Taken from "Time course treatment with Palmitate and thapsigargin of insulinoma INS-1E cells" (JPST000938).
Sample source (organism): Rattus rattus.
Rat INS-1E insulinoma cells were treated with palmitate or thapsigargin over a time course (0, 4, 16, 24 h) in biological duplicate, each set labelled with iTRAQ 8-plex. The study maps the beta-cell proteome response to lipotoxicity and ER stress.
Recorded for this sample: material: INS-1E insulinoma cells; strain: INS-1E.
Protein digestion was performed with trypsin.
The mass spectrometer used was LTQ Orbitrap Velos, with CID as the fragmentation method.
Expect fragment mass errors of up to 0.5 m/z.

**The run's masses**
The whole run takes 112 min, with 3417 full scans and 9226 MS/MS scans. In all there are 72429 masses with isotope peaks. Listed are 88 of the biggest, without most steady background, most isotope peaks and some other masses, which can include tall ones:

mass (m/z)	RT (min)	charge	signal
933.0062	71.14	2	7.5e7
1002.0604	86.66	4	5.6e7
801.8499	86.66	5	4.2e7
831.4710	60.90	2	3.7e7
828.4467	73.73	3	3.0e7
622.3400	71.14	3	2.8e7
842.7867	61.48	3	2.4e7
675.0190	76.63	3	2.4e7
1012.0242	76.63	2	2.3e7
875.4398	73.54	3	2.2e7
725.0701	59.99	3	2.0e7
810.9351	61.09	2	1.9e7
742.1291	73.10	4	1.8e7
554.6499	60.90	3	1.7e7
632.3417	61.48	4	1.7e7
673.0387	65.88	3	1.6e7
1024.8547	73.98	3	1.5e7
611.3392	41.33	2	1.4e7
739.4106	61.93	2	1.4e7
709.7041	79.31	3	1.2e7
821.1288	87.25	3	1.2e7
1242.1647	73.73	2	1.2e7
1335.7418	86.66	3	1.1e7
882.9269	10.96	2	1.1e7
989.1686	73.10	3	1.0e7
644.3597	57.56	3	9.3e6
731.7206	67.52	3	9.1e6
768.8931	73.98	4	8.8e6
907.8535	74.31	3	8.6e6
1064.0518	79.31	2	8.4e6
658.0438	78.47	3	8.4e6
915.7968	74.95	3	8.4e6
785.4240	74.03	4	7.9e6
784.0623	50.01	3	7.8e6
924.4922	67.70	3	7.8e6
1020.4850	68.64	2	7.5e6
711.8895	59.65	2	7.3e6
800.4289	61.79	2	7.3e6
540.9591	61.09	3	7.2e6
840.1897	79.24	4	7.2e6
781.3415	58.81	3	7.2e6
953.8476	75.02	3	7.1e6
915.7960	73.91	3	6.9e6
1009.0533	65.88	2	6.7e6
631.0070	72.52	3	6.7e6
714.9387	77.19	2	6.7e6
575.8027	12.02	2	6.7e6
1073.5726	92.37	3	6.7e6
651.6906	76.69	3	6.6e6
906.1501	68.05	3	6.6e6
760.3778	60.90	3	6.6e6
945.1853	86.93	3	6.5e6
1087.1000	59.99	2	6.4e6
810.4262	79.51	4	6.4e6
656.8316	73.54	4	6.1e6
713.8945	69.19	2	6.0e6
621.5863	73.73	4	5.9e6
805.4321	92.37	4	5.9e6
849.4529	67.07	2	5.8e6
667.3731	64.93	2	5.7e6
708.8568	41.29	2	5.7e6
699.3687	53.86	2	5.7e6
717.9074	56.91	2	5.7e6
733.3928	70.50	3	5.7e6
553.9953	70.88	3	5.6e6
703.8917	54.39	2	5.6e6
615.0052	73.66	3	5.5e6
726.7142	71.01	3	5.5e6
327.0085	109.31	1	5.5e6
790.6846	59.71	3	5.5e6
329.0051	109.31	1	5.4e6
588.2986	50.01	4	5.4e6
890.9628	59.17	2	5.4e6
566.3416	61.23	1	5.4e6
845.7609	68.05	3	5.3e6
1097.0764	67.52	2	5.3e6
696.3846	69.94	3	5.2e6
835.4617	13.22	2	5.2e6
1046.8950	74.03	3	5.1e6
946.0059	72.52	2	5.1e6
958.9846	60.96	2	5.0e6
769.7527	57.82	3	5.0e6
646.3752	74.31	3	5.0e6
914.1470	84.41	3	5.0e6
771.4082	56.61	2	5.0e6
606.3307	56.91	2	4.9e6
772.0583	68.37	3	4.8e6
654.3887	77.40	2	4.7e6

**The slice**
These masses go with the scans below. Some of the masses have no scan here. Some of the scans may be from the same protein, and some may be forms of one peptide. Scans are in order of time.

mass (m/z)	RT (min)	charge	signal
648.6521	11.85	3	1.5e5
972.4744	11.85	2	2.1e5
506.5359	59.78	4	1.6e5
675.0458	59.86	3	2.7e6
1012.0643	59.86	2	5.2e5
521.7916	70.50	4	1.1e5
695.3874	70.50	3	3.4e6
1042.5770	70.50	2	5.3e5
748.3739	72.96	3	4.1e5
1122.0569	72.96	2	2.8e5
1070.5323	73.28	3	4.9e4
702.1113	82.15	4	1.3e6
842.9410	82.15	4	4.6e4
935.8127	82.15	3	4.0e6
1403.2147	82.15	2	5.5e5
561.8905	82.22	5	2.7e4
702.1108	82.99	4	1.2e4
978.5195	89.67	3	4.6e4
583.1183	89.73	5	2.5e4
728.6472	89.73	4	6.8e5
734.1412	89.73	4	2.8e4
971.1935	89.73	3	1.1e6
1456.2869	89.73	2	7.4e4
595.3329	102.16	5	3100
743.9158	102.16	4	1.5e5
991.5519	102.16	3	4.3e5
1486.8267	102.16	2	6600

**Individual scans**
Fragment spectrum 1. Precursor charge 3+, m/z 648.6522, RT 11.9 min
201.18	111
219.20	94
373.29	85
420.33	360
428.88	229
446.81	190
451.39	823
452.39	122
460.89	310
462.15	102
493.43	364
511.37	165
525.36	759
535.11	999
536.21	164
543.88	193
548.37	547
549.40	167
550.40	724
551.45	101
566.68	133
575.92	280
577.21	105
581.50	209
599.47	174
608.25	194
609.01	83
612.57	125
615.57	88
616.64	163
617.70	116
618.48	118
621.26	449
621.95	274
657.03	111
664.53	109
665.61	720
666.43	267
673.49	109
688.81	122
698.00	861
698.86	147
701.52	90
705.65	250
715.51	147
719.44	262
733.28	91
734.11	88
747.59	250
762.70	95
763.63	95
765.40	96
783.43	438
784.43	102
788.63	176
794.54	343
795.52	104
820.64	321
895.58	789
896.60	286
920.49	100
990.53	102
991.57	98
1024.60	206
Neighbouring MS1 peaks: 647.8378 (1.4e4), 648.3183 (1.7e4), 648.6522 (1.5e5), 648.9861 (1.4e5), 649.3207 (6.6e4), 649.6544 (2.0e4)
Assigned peaks: 451.39 y1 +K[iTRAQ8plex], 550.40 y2 +V, 665.61 y3 +D, 794.54 y4 +E, 895.58 y5 +T, 1024.60 y6 +E, 581.50 y7^2 +H, 705.65 y9^2 +TM[Oxidation], 420.33 b1 +[iTRAQ8plex]-D, 783.43 b4 +DTM[Oxidation], 920.49 b5 +H, 460.89 b5^2, 525.36 b6^2 +E, 575.92 b7^2 +T, 698.00 b9^2 +ED, 747.59 b10^2 +V, 765.40 b4-H2O, 688.81 b9-H2O^2, 452.39 y1 isotope, 551.45 y2 isotope, 666.43 y3 isotope, 784.43 b4 isotope, 795.52 y4 isotope, 896.60 y5 isotope
Possible identities:
  [iTRAQ8plex]-DDTM[Oxidation]HETEDVK[iTRAQ8plex] [0.99]

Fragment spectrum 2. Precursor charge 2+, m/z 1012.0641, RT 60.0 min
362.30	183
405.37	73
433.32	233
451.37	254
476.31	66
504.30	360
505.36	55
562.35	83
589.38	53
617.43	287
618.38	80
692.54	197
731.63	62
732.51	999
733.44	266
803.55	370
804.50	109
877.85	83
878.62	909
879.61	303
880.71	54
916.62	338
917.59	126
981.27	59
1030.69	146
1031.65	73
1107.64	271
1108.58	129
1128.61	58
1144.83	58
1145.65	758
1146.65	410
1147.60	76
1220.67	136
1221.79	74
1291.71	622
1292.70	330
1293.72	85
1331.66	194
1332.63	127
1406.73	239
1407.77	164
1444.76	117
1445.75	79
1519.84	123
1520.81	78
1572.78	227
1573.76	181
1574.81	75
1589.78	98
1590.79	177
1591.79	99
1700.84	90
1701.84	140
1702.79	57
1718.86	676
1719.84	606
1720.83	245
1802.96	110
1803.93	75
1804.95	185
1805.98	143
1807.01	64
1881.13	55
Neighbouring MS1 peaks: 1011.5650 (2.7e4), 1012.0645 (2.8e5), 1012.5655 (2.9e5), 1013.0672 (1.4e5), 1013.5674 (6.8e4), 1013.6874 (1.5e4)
Assigned peaks: 451.37 y1 +K[iTRAQ8plex], 692.54 y3 +LQ, 878.62 y5 +GE, 1107.64 y7 +ND, 1220.67 y8 +L, 1291.71 y9 +A, 1406.73 y10 +D, 1519.84 y11 +I, 1590.79 y12 +A, 362.30 b1 +[iTRAQ8plex]-G, 433.32 b2 +A, 504.30 b3 +A, 617.43 b4 +I, 732.51 b5 +D, 803.55 b6 +A, 916.62 b7 +L, 1030.69 b8 +N, 1145.65 b9 +D, 1331.66 b11 +GE, 1444.76 b12 +L, 1572.78 b13 +Q, 562.35 y2-NH3, 1128.61 b9-NH3, 405.37 a2, 476.31 a3, 589.38 a4, 505.36 b3 isotope, 618.38 b4 isotope, 733.44 b5 isotope, 879.61 y5 isotope, 917.59 b7 isotope, 1031.65 b8 isotope, 1108.58 y7 isotope, 1146.65 b9 isotope, 1221.79 y8 isotope, 1292.70 y9 isotope, 1332.63 b11 isotope, 1407.77 y10 isotope, 1445.75 b12 isotope, 1520.81 y11 isotope, 1573.76 b13 isotope, 1591.79 y12 isotope
Possible identities:
  [iTRAQ8plex]-GAAIDALNDGELQK[iTRAQ8plex] [0.99]

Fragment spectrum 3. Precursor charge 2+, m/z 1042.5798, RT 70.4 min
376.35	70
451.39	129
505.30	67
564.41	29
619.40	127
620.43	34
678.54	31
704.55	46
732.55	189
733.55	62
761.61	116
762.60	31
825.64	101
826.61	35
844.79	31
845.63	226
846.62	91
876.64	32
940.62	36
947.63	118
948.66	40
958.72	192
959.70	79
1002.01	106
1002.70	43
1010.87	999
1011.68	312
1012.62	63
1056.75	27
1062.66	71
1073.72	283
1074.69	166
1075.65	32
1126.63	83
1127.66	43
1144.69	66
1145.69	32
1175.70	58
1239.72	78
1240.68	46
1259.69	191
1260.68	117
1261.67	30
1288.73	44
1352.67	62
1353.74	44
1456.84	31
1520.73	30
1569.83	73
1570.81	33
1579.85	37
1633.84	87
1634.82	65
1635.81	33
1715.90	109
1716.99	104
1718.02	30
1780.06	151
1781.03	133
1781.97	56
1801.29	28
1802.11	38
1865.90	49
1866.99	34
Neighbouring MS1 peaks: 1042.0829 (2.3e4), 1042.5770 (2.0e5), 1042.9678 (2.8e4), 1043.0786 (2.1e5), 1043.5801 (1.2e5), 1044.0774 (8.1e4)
Assigned peaks: 451.39 y1 +K[iTRAQ8plex], 564.41 y2 +I, 678.54 y3 +N, 825.64 y4 +M[Oxidation], 1126.63 y7 +DAD, 1239.72 y8 +L, 1579.85 y11 +NLL, 376.35 b1 +[iTRAQ8plex]-A, 505.30 b2 +E, 619.40 b3 +N, 732.55 b4 +L, 845.63 b5 +L, 958.72 b6 +L, 1073.72 b7 +D, 1144.69 b8 +A, 1259.69 b9 +D, 1520.73 b11 +M[Oxidation]N, 1633.84 b12 +I, 1056.75 b7-NH3, 704.55 a4, 826.61 y4 isotope, 846.62 b5 isotope, 959.70 b6 isotope, 1074.69 b7 isotope, 1145.69 b8 isotope, 1240.68 y8 isotope, 1260.68 b9 isotope, 1634.82 b12 isotope
Possible identities:
  [iTRAQ8plex]-AENLLLDADM[Oxidation]NIK[iTRAQ8plex] [0.99]

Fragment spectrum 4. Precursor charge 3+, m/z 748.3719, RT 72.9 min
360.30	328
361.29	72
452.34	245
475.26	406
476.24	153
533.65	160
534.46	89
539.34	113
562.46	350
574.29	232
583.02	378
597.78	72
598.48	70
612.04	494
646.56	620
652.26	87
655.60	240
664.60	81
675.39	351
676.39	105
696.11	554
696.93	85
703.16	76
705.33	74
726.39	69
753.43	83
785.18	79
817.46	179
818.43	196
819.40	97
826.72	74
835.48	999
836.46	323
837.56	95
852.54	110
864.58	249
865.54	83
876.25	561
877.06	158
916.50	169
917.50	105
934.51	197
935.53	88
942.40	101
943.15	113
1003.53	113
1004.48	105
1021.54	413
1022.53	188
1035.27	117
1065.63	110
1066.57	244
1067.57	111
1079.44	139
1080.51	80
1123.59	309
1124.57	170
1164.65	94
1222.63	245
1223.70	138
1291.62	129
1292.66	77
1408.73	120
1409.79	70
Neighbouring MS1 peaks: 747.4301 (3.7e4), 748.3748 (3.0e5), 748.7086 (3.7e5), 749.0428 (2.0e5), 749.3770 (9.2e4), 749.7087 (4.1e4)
Assigned peaks: 360.30 y3 +GQR, 475.26 y4 +D, 574.29 y5 +V, 675.39 y6 +T, 934.51 y8 +VC[Carbamidomethyl], 1021.54 y9 +S, 452.34 b1 +[iTRAQ8plex]-F, 539.34 b2 +S, 864.58 b5 +PDL, 1066.57 b6 +W[Oxidation], 1123.59 b7 +G, 562.46 b7^2, 1222.63 b8 +V, 612.04 b8^2, 655.60 b9^2 +S, 1408.73 b10 +V, 705.33 b10^2, 785.18 b11^2 +C[Carbamidomethyl], 942.40 b14^2 +TVD, 1035.27 b16^2 +GQ, 817.46 y7-H2O, 818.43 y7-NH3, 916.50 y8-H2O, 1003.53 y9-H2O, 646.56 b9-H2O^2, 696.11 b10-H2O^2, 826.72 b12-H2O^2, 876.25 b13-H2O^2, 835.48 y7 or b12^2, 361.29 y3 isotope, 476.24 y4 isotope, 676.39 y6 isotope, 819.40 y7-NH3 isotope, 865.54 b5 isotope, 917.50 y8-H2O isotope, 935.53 y8 isotope, 1022.53 y9 isotope, 1067.57 b6 isotope, 1124.57 b7 isotope, 1223.70 b8 isotope, 1409.79 b10 isotope
Possible identities:
  [iTRAQ8plex]-FSPDLW[Oxidation]GVSVC[Carbamidomethyl]TVDGQR [0.70]
  [iTRAQ8plex]-FSP[Oxidation]DLWGVSVC[Carbamidomethyl]TVDGQR [0.05]
Same sequence; the site is what is uncertain.

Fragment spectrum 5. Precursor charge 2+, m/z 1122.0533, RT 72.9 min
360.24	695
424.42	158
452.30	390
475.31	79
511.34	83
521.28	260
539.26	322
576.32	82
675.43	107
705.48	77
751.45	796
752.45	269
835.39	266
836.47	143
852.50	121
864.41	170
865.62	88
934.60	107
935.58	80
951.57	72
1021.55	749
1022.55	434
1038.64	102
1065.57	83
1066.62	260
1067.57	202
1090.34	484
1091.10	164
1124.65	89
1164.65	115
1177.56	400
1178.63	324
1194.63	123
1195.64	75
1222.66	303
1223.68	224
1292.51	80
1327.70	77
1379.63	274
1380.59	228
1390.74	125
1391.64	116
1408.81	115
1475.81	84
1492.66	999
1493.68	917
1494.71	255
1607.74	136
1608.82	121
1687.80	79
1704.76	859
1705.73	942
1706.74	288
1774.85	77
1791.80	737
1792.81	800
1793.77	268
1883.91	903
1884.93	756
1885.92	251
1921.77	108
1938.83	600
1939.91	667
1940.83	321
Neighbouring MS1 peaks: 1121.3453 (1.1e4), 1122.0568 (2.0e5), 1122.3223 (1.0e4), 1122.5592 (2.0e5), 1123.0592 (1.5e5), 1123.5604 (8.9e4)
Assigned peaks: 360.24 y3 +GQR, 475.31 y4 +D, 675.43 y6 +TV, 835.39 y7 +C[Carbamidomethyl], 934.60 y8 +V, 1021.55 y9 +S, 1177.56 y11 +GV, 1379.63 y12 +W[Oxidation], 1492.66 y13 +L, 1607.74 y14 +D, 1704.76 y15 +P, 1791.80 y16 +S, 452.30 b1 +[iTRAQ8plex]-F, 539.26 b2 +S, 751.45 b4 +PD, 864.41 b5 +L, 1066.62 b6 +W[Oxidation], 1222.66 b8 +GV, 1408.81 b10 +SV, 1883.91 b14, 1687.80 y15-NH3, 1774.85 y16-NH3, 521.28 b2-H2O, 1390.74 b10-H2O, 424.42 a1, 511.34 a2, 1038.64 a6, 1194.63 a8, 752.45 b4 isotope, 935.58 y8 isotope, 1022.55 y9 isotope, 1067.57 b6 isotope, 1178.63 y11 isotope, 1223.68 b8 isotope, 1380.59 y12 isotope, 1391.64 b10-H2O isotope, 1493.68 y13 isotope, 1608.82 y14 isotope, 1705.73 y15 isotope, 1792.81 y16 isotope, 1884.93 b14 isotope
Possible identities:
  [iTRAQ8plex]-FSPDLW[Oxidation]GVSVC[Carbamidomethyl]TVDGQR [0.90]

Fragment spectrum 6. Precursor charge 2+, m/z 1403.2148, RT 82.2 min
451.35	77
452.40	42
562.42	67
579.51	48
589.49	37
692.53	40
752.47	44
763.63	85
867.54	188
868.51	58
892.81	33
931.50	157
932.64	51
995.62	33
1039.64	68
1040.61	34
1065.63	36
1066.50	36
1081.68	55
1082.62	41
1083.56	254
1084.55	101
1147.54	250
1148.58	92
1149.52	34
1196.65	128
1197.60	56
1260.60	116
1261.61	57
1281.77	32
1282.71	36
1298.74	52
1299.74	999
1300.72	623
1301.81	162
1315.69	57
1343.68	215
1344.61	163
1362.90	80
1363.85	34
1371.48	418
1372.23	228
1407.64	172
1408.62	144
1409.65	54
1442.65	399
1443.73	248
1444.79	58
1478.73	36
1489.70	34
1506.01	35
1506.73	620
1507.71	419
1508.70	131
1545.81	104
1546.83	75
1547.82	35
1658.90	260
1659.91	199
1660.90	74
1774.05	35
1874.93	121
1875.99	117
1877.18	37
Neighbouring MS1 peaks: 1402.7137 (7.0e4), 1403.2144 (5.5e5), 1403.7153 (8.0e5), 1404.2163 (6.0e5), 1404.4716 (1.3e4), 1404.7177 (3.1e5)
Assigned peaks: 451.35 y1 +K[iTRAQ8plex], 579.51 y2 +Q, 692.53 y3 +I, 763.63 y4 +A, 1039.64 y6 +FE, 1299.74 y8 +PY, 1545.81 y10 +FV, 1658.90 y11 +L, 1774.05 y12 +D, 1874.93 y13 +T, 995.62 y14^2 +D, 931.50 b5, 1147.54 b7 +TD, 1260.60 b8 +L, 1407.64 b9 +F, 1506.73 b10 +V, 562.42 y2-NH3, 1281.77 y8-H2O, 1282.71 y8-NH3, 1489.70 b10-NH3, 1478.73 a10, 932.64 b5 isotope, 1040.61 y6 isotope, 1148.58 b7 isotope, 1261.61 b8 isotope, 1300.72 y8 isotope, 1408.62 b9 isotope, 1507.71 b10 isotope, 1546.83 y10 isotope, 1659.91 y11 isotope, 1875.99 y13 isotope
Possible identities:
  [iTRAQ8plex]-M[Oxidation]SNYDTDLFVPYFEAIQK[iTRAQ8plex] [0.99]

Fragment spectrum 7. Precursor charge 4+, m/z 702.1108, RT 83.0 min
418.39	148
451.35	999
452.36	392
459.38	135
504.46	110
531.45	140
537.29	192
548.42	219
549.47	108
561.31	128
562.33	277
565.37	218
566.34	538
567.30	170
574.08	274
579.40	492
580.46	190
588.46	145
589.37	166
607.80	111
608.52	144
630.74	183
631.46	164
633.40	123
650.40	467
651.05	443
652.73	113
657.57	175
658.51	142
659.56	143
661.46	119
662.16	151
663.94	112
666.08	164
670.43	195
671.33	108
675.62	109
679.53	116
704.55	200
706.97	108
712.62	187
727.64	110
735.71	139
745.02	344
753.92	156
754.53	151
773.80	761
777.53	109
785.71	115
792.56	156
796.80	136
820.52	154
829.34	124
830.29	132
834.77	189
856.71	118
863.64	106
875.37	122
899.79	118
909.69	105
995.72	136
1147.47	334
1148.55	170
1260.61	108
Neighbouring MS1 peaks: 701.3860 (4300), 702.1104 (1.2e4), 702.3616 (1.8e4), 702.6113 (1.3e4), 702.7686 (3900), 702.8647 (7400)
The same neutral mass as scan 6, in a different charge state. The peaks in common include scan 6's b7, b8, y1, y2 and y14^2.
Assigned peaks: 451.35 y1 +K[iTRAQ8plex], 579.40 y2 +Q, 650.40 y8^2, 773.80 y10^2 +FV, 830.29 y11^2 +L, 995.72 y14^2 +DTD, 1147.47 b7, 1260.61 b8 +L, 704.55 b9^2 +F, 753.92 b10^2 +V, 562.33 y2-NH3, 745.02 b10-H2O^2, 580.46 y2 isotope, 1148.55 b7 isotope
Possible identities:
  [iTRAQ8plex]-M[Oxidation]SNYDTDLFVPYFEAIQK[iTRAQ8plex] [0.90]

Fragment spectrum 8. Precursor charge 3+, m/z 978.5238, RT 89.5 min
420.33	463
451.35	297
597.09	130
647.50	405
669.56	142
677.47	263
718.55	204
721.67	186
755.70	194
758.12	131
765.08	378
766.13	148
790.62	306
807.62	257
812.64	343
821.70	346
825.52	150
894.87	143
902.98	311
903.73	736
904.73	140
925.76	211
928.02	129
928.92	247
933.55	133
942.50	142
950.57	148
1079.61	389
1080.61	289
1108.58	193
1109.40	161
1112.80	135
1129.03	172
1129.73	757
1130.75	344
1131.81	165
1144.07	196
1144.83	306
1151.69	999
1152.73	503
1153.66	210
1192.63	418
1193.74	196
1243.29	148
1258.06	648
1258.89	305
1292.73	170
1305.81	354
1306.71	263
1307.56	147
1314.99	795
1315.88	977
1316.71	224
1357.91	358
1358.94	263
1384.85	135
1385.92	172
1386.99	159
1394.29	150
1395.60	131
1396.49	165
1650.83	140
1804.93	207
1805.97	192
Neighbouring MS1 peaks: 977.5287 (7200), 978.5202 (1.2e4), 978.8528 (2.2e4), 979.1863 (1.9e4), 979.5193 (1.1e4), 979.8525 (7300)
Assigned peaks: 451.35 y1 +K[iTRAQ8plex], 647.50 y3 +PV, 718.55 y4 +A, 903.73 y6 +GQ, 1151.69 y8 +PE[Cation:Na], 758.12 y11^2 +SLY, 928.02 y14^2 +LIN, 1129.03 y17^2 +LC[Carbamidomethyl]E, 1258.06 y20^2 +GTV, 420.33 b1 +[iTRAQ8plex]-D, 677.47 b4 +GTV, 790.62 b5 +L, 950.57 b6 +C[Carbamidomethyl], 1079.61 b7 +E, 597.09 b8^2 +L, 1305.81 b9 +I, 1108.58 b17^2, 1144.07 b18^2 +A, 1192.63 b19^2 or b8, 904.73 y6 isotope, 1080.61 b7 isotope, 1152.73 y8 isotope, 1306.71 b9 isotope
Possible identities:
  [iTRAQ8plex]-DGTVLC[Carbamidomethyl]ELINSLYPEGQAPVK[iTRAQ8plex], carrying a sodium ion in place of a proton (+21.982 Da) at an undetermined site [0.90]

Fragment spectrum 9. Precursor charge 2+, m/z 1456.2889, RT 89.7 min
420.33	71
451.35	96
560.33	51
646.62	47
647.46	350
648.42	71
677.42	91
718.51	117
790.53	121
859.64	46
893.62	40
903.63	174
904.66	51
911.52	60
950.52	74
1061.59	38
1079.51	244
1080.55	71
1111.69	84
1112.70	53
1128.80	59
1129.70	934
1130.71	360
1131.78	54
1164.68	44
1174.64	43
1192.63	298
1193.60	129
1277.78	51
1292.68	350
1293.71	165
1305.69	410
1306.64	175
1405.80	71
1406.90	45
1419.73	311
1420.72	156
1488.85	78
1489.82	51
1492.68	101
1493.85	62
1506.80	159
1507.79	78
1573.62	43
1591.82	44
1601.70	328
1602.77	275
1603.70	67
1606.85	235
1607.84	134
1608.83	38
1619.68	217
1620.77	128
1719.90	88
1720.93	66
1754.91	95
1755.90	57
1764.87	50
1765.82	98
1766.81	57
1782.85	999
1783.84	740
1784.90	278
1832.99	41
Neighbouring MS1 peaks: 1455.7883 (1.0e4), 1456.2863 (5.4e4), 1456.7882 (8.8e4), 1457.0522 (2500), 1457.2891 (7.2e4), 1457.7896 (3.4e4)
Against scan 8, this peptide measures about 21.99 Da lighter. The peaks in common include scan 8's b5, b6, b7, b9, y1, y3, y4 and y6. Shifted by that mass: scan 8's y8 to 1129.70.
Assigned peaks: 451.35 y1 +K[iTRAQ8plex], 647.46 y3 +PV, 718.51 y4 +A, 903.63 y6 +GQ, 1129.70 y8 +PE, 1292.68 y9 +Y, 1405.80 y10 +L, 1492.68 y11 +S, 1606.85 y12 +N, 1719.90 y13 +I, 1832.99 y14 +L, 420.33 b1 +[iTRAQ8plex]-D, 677.42 b4 +GTV, 790.53 b5 +L, 950.52 b6 +C[Carbamidomethyl], 1079.51 b7 +E, 1192.63 b8 +L, 1305.69 b9 +I, 1419.73 b10 +N, 1506.80 b11 +S, 1782.85 b13 +LY, 1111.69 y8-H2O, 560.33 b3-H2O, 1174.64 b8-H2O, 1488.85 b11-H2O, 1764.87 b13-H2O, 1765.82 b13-NH3, 1164.68 a8, 1277.78 a9, 1591.82 a12, 1754.91 a13, 648.42 y3 isotope, 904.66 y6 isotope, 1080.55 b7 isotope, 1130.71 y8 isotope, 1193.60 b8 isotope, 1293.71 y9 isotope, 1306.64 b9 isotope, 1406.90 y10 isotope, 1420.72 b10 isotope, 1493.85 y11 isotope, 1507.79 b11 isotope, 1607.84 y12 isotope, 1720.93 y13 isotope, 1766.81 b13-NH3 isotope, 1783.84 b13 isotope
Possible identities:
  [iTRAQ8plex]-DGTVLC[Carbamidomethyl]ELINSLYPEGQAPVK[iTRAQ8plex] [0.99]

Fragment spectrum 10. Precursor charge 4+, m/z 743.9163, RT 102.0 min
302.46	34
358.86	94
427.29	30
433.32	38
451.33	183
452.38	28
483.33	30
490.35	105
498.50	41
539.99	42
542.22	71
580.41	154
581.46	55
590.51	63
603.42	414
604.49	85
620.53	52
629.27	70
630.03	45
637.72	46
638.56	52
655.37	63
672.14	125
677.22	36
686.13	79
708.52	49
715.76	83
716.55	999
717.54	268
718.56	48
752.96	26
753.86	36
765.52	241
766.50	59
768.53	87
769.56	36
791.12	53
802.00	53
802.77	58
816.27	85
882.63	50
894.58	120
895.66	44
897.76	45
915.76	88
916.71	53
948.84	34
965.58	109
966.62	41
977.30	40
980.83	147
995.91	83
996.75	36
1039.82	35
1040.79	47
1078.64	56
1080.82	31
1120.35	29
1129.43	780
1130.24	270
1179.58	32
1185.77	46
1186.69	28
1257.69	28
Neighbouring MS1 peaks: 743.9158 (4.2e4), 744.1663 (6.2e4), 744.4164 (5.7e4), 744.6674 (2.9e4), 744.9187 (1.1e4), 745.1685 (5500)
Assigned peaks: 451.33 y1 +K[iTRAQ8plex], 580.41 y2 +E, 708.52 y3 +Q, 765.52 y4 +G, 894.58 y5 +E, 965.58 y6 +A, 483.33 y6^2, 1078.64 y7 +I, 672.14 y9^2 +YT, 802.00 y11^2 +LF, 980.83 y14^2 +EDL, 1080.82 y16^2 +SL, 1129.43 y17^2 +P, 1185.77 y18^2 +L, 490.35 b2 +[iTRAQ8plex]-QG, 603.42 b3 +L, 716.55 b4 +L, 358.86 b4^2, 1257.69 b9, 686.13 b10^2 +L, 816.27 b12^2 +LF, 882.63 b6-H2O, 995.91 b15-H2O^2, 452.38 y1 isotope, 581.46 y2 isotope, 604.49 b3 isotope, 717.54 b4 isotope, 766.50 y4 isotope, 895.66 y5 isotope, 966.62 y6 isotope
Possible identities:
  [iTRAQ8plex]-QGLLPSLEDLLFYTIAEGQEK[iTRAQ8plex] [0.99]

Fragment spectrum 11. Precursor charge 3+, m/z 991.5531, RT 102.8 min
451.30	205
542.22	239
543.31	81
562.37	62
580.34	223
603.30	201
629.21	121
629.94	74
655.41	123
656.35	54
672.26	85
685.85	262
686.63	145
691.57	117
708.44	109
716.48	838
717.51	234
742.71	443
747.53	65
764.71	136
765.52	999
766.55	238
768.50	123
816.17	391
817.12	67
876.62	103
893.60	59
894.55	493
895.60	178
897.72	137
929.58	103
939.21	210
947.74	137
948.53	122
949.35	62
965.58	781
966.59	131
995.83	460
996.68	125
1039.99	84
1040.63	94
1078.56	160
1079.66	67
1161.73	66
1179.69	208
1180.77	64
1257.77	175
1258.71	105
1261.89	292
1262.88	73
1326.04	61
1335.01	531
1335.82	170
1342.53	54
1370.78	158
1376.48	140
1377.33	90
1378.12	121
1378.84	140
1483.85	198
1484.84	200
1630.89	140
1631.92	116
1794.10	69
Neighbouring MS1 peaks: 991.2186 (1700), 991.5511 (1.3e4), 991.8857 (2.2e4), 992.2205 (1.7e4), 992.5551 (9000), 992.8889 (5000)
The same neutral mass as scan 10, in a different charge state. Recurring here: that scan's b12^2, y1, y2, y3, y4, y5, y6 and y7.
Assigned peaks: 451.30 y1 +K[iTRAQ8plex], 580.34 y2 +E, 708.44 y3 +Q, 765.52 y4 +G, 894.55 y5 +E, 965.58 y6 +A, 1078.56 y7 +I, 1179.69 y8 +T, 603.30 b3 +[iTRAQ8plex]-QGL, 716.48 b4 +L, 1257.77 b9, 1370.78 b10 +L, 685.85 b10^2, 1483.85 b11 +L, 742.71 b11^2, 1630.89 b12 +F, 816.17 b12^2, 1794.10 b13 +Y, 897.72 b13^2, 1039.99 b16^2 +TIA, 562.37 y2-H2O, 747.53 y4-H2O, 1161.73 y8-H2O, 939.21 b14-H2O^2, 995.83 b15-H2O^2, 1261.89 b20^2 or y20-H2O^2, 717.51 b4 isotope, 766.55 y4 isotope, 895.60 y5 isotope, 966.59 y6 isotope, 1079.66 y7 isotope, 1180.77 y8 isotope, 1258.71 b9 isotope, 1484.84 b11 isotope, 1631.92 b12 isotope
Possible identities:
  [iTRAQ8plex]-QGLLPSLEDLLFYTIAEGQEK[iTRAQ8plex] [0.99]

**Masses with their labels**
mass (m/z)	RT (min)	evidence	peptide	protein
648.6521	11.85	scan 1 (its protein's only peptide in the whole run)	[iTRAQ8plex]-DDTM[Oxidation]HETEDVK[iTRAQ8plex]	Uqcrb (rests on one peptide)
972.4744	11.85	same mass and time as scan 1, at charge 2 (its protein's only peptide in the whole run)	[iTRAQ8plex]-DDTM[Oxidation]HETEDVK[iTRAQ8plex]	Uqcrb (rests on one peptide)
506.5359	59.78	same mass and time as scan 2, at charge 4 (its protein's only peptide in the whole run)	[iTRAQ8plex]-GAAIDALNDGELQK[iTRAQ8plex]	St13 (rests on one peptide)
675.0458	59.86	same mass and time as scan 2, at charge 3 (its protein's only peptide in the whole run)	[iTRAQ8plex]-GAAIDALNDGELQK[iTRAQ8plex]	St13 (rests on one peptide)
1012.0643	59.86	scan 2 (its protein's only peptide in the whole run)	[iTRAQ8plex]-GAAIDALNDGELQK[iTRAQ8plex]	St13 (rests on one peptide)
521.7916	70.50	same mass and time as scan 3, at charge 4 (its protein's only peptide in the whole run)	[iTRAQ8plex]-AENLLLDADM[Oxidation]NIK[iTRAQ8plex]	Mark1 (or a close relative) (rests on one peptide)
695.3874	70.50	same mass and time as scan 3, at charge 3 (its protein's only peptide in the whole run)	[iTRAQ8plex]-AENLLLDADM[Oxidation]NIK[iTRAQ8plex]	Mark1 (or a close relative) (rests on one peptide)
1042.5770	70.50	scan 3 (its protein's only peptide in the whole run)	[iTRAQ8plex]-AENLLLDADM[Oxidation]NIK[iTRAQ8plex]	Mark1 (or a close relative) (rests on one peptide)
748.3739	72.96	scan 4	[iTRAQ8plex]-FSPDLW[Oxidation]GVSVC[Carbamidomethyl]TVDGQR (uncertain)	Gls, if the peptide is right
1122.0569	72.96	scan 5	[iTRAQ8plex]-FSPDLW[Oxidation]GVSVC[Carbamidomethyl]TVDGQR	Gls
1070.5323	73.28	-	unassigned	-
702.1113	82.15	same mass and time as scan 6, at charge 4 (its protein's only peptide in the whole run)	[iTRAQ8plex]-M[Oxidation]SNYDTDLFVPYFEAIQK[iTRAQ8plex]	Aars1 (rests on one peptide)
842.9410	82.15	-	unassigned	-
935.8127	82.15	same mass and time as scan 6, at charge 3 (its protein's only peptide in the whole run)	[iTRAQ8plex]-M[Oxidation]SNYDTDLFVPYFEAIQK[iTRAQ8plex]	Aars1 (rests on one peptide)
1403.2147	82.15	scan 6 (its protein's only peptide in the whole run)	[iTRAQ8plex]-M[Oxidation]SNYDTDLFVPYFEAIQK[iTRAQ8plex]	Aars1 (rests on one peptide)
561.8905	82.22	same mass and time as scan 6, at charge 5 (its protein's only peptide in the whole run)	[iTRAQ8plex]-M[Oxidation]SNYDTDLFVPYFEAIQK[iTRAQ8plex]	Aars1 (rests on one peptide)
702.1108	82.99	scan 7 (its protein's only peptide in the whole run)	[iTRAQ8plex]-M[Oxidation]SNYDTDLFVPYFEAIQK[iTRAQ8plex]	Aars1 (rests on one peptide)
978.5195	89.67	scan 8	[iTRAQ8plex]-DGTVLC[Carbamidomethyl]ELINSLYPEGQAPVK[iTRAQ8plex], carrying a sodium ion in place of a proton (+21.982 Da) at an undetermined site	Tagln2
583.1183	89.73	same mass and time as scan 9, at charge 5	[iTRAQ8plex]-DGTVLC[Carbamidomethyl]ELINSLYPEGQAPVK[iTRAQ8plex]	Tagln2
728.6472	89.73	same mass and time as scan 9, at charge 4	[iTRAQ8plex]-DGTVLC[Carbamidomethyl]ELINSLYPEGQAPVK[iTRAQ8plex]	Tagln2
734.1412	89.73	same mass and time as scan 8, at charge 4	[iTRAQ8plex]-DGTVLC[Carbamidomethyl]ELINSLYPEGQAPVK[iTRAQ8plex] + a sodium ion in place of a proton (+21.982 Da) (site open)	Tagln2
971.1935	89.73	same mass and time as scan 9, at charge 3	[iTRAQ8plex]-DGTVLC[Carbamidomethyl]ELINSLYPEGQAPVK[iTRAQ8plex]	Tagln2
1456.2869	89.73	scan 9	[iTRAQ8plex]-DGTVLC[Carbamidomethyl]ELINSLYPEGQAPVK[iTRAQ8plex]	Tagln2
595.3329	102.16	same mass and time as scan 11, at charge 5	[iTRAQ8plex]-QGLLPSLEDLLFYTIAEGQEK[iTRAQ8plex]	Gls
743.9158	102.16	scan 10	[iTRAQ8plex]-QGLLPSLEDLLFYTIAEGQEK[iTRAQ8plex]	Gls
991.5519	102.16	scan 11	[iTRAQ8plex]-QGLLPSLEDLLFYTIAEGQEK[iTRAQ8plex]	Gls
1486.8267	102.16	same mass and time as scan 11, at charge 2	[iTRAQ8plex]-QGLLPSLEDLLFYTIAEGQEK[iTRAQ8plex]	Gls

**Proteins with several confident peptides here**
- Scans 5, 10 and 11: 2 peptides of Glutaminase kidney isoform, mitochondrial (Gls, P13264, Rattus norvegicus). These scans cover residues 138-158 and 261-277 of its 674 residues. Scan 4 may belong here too.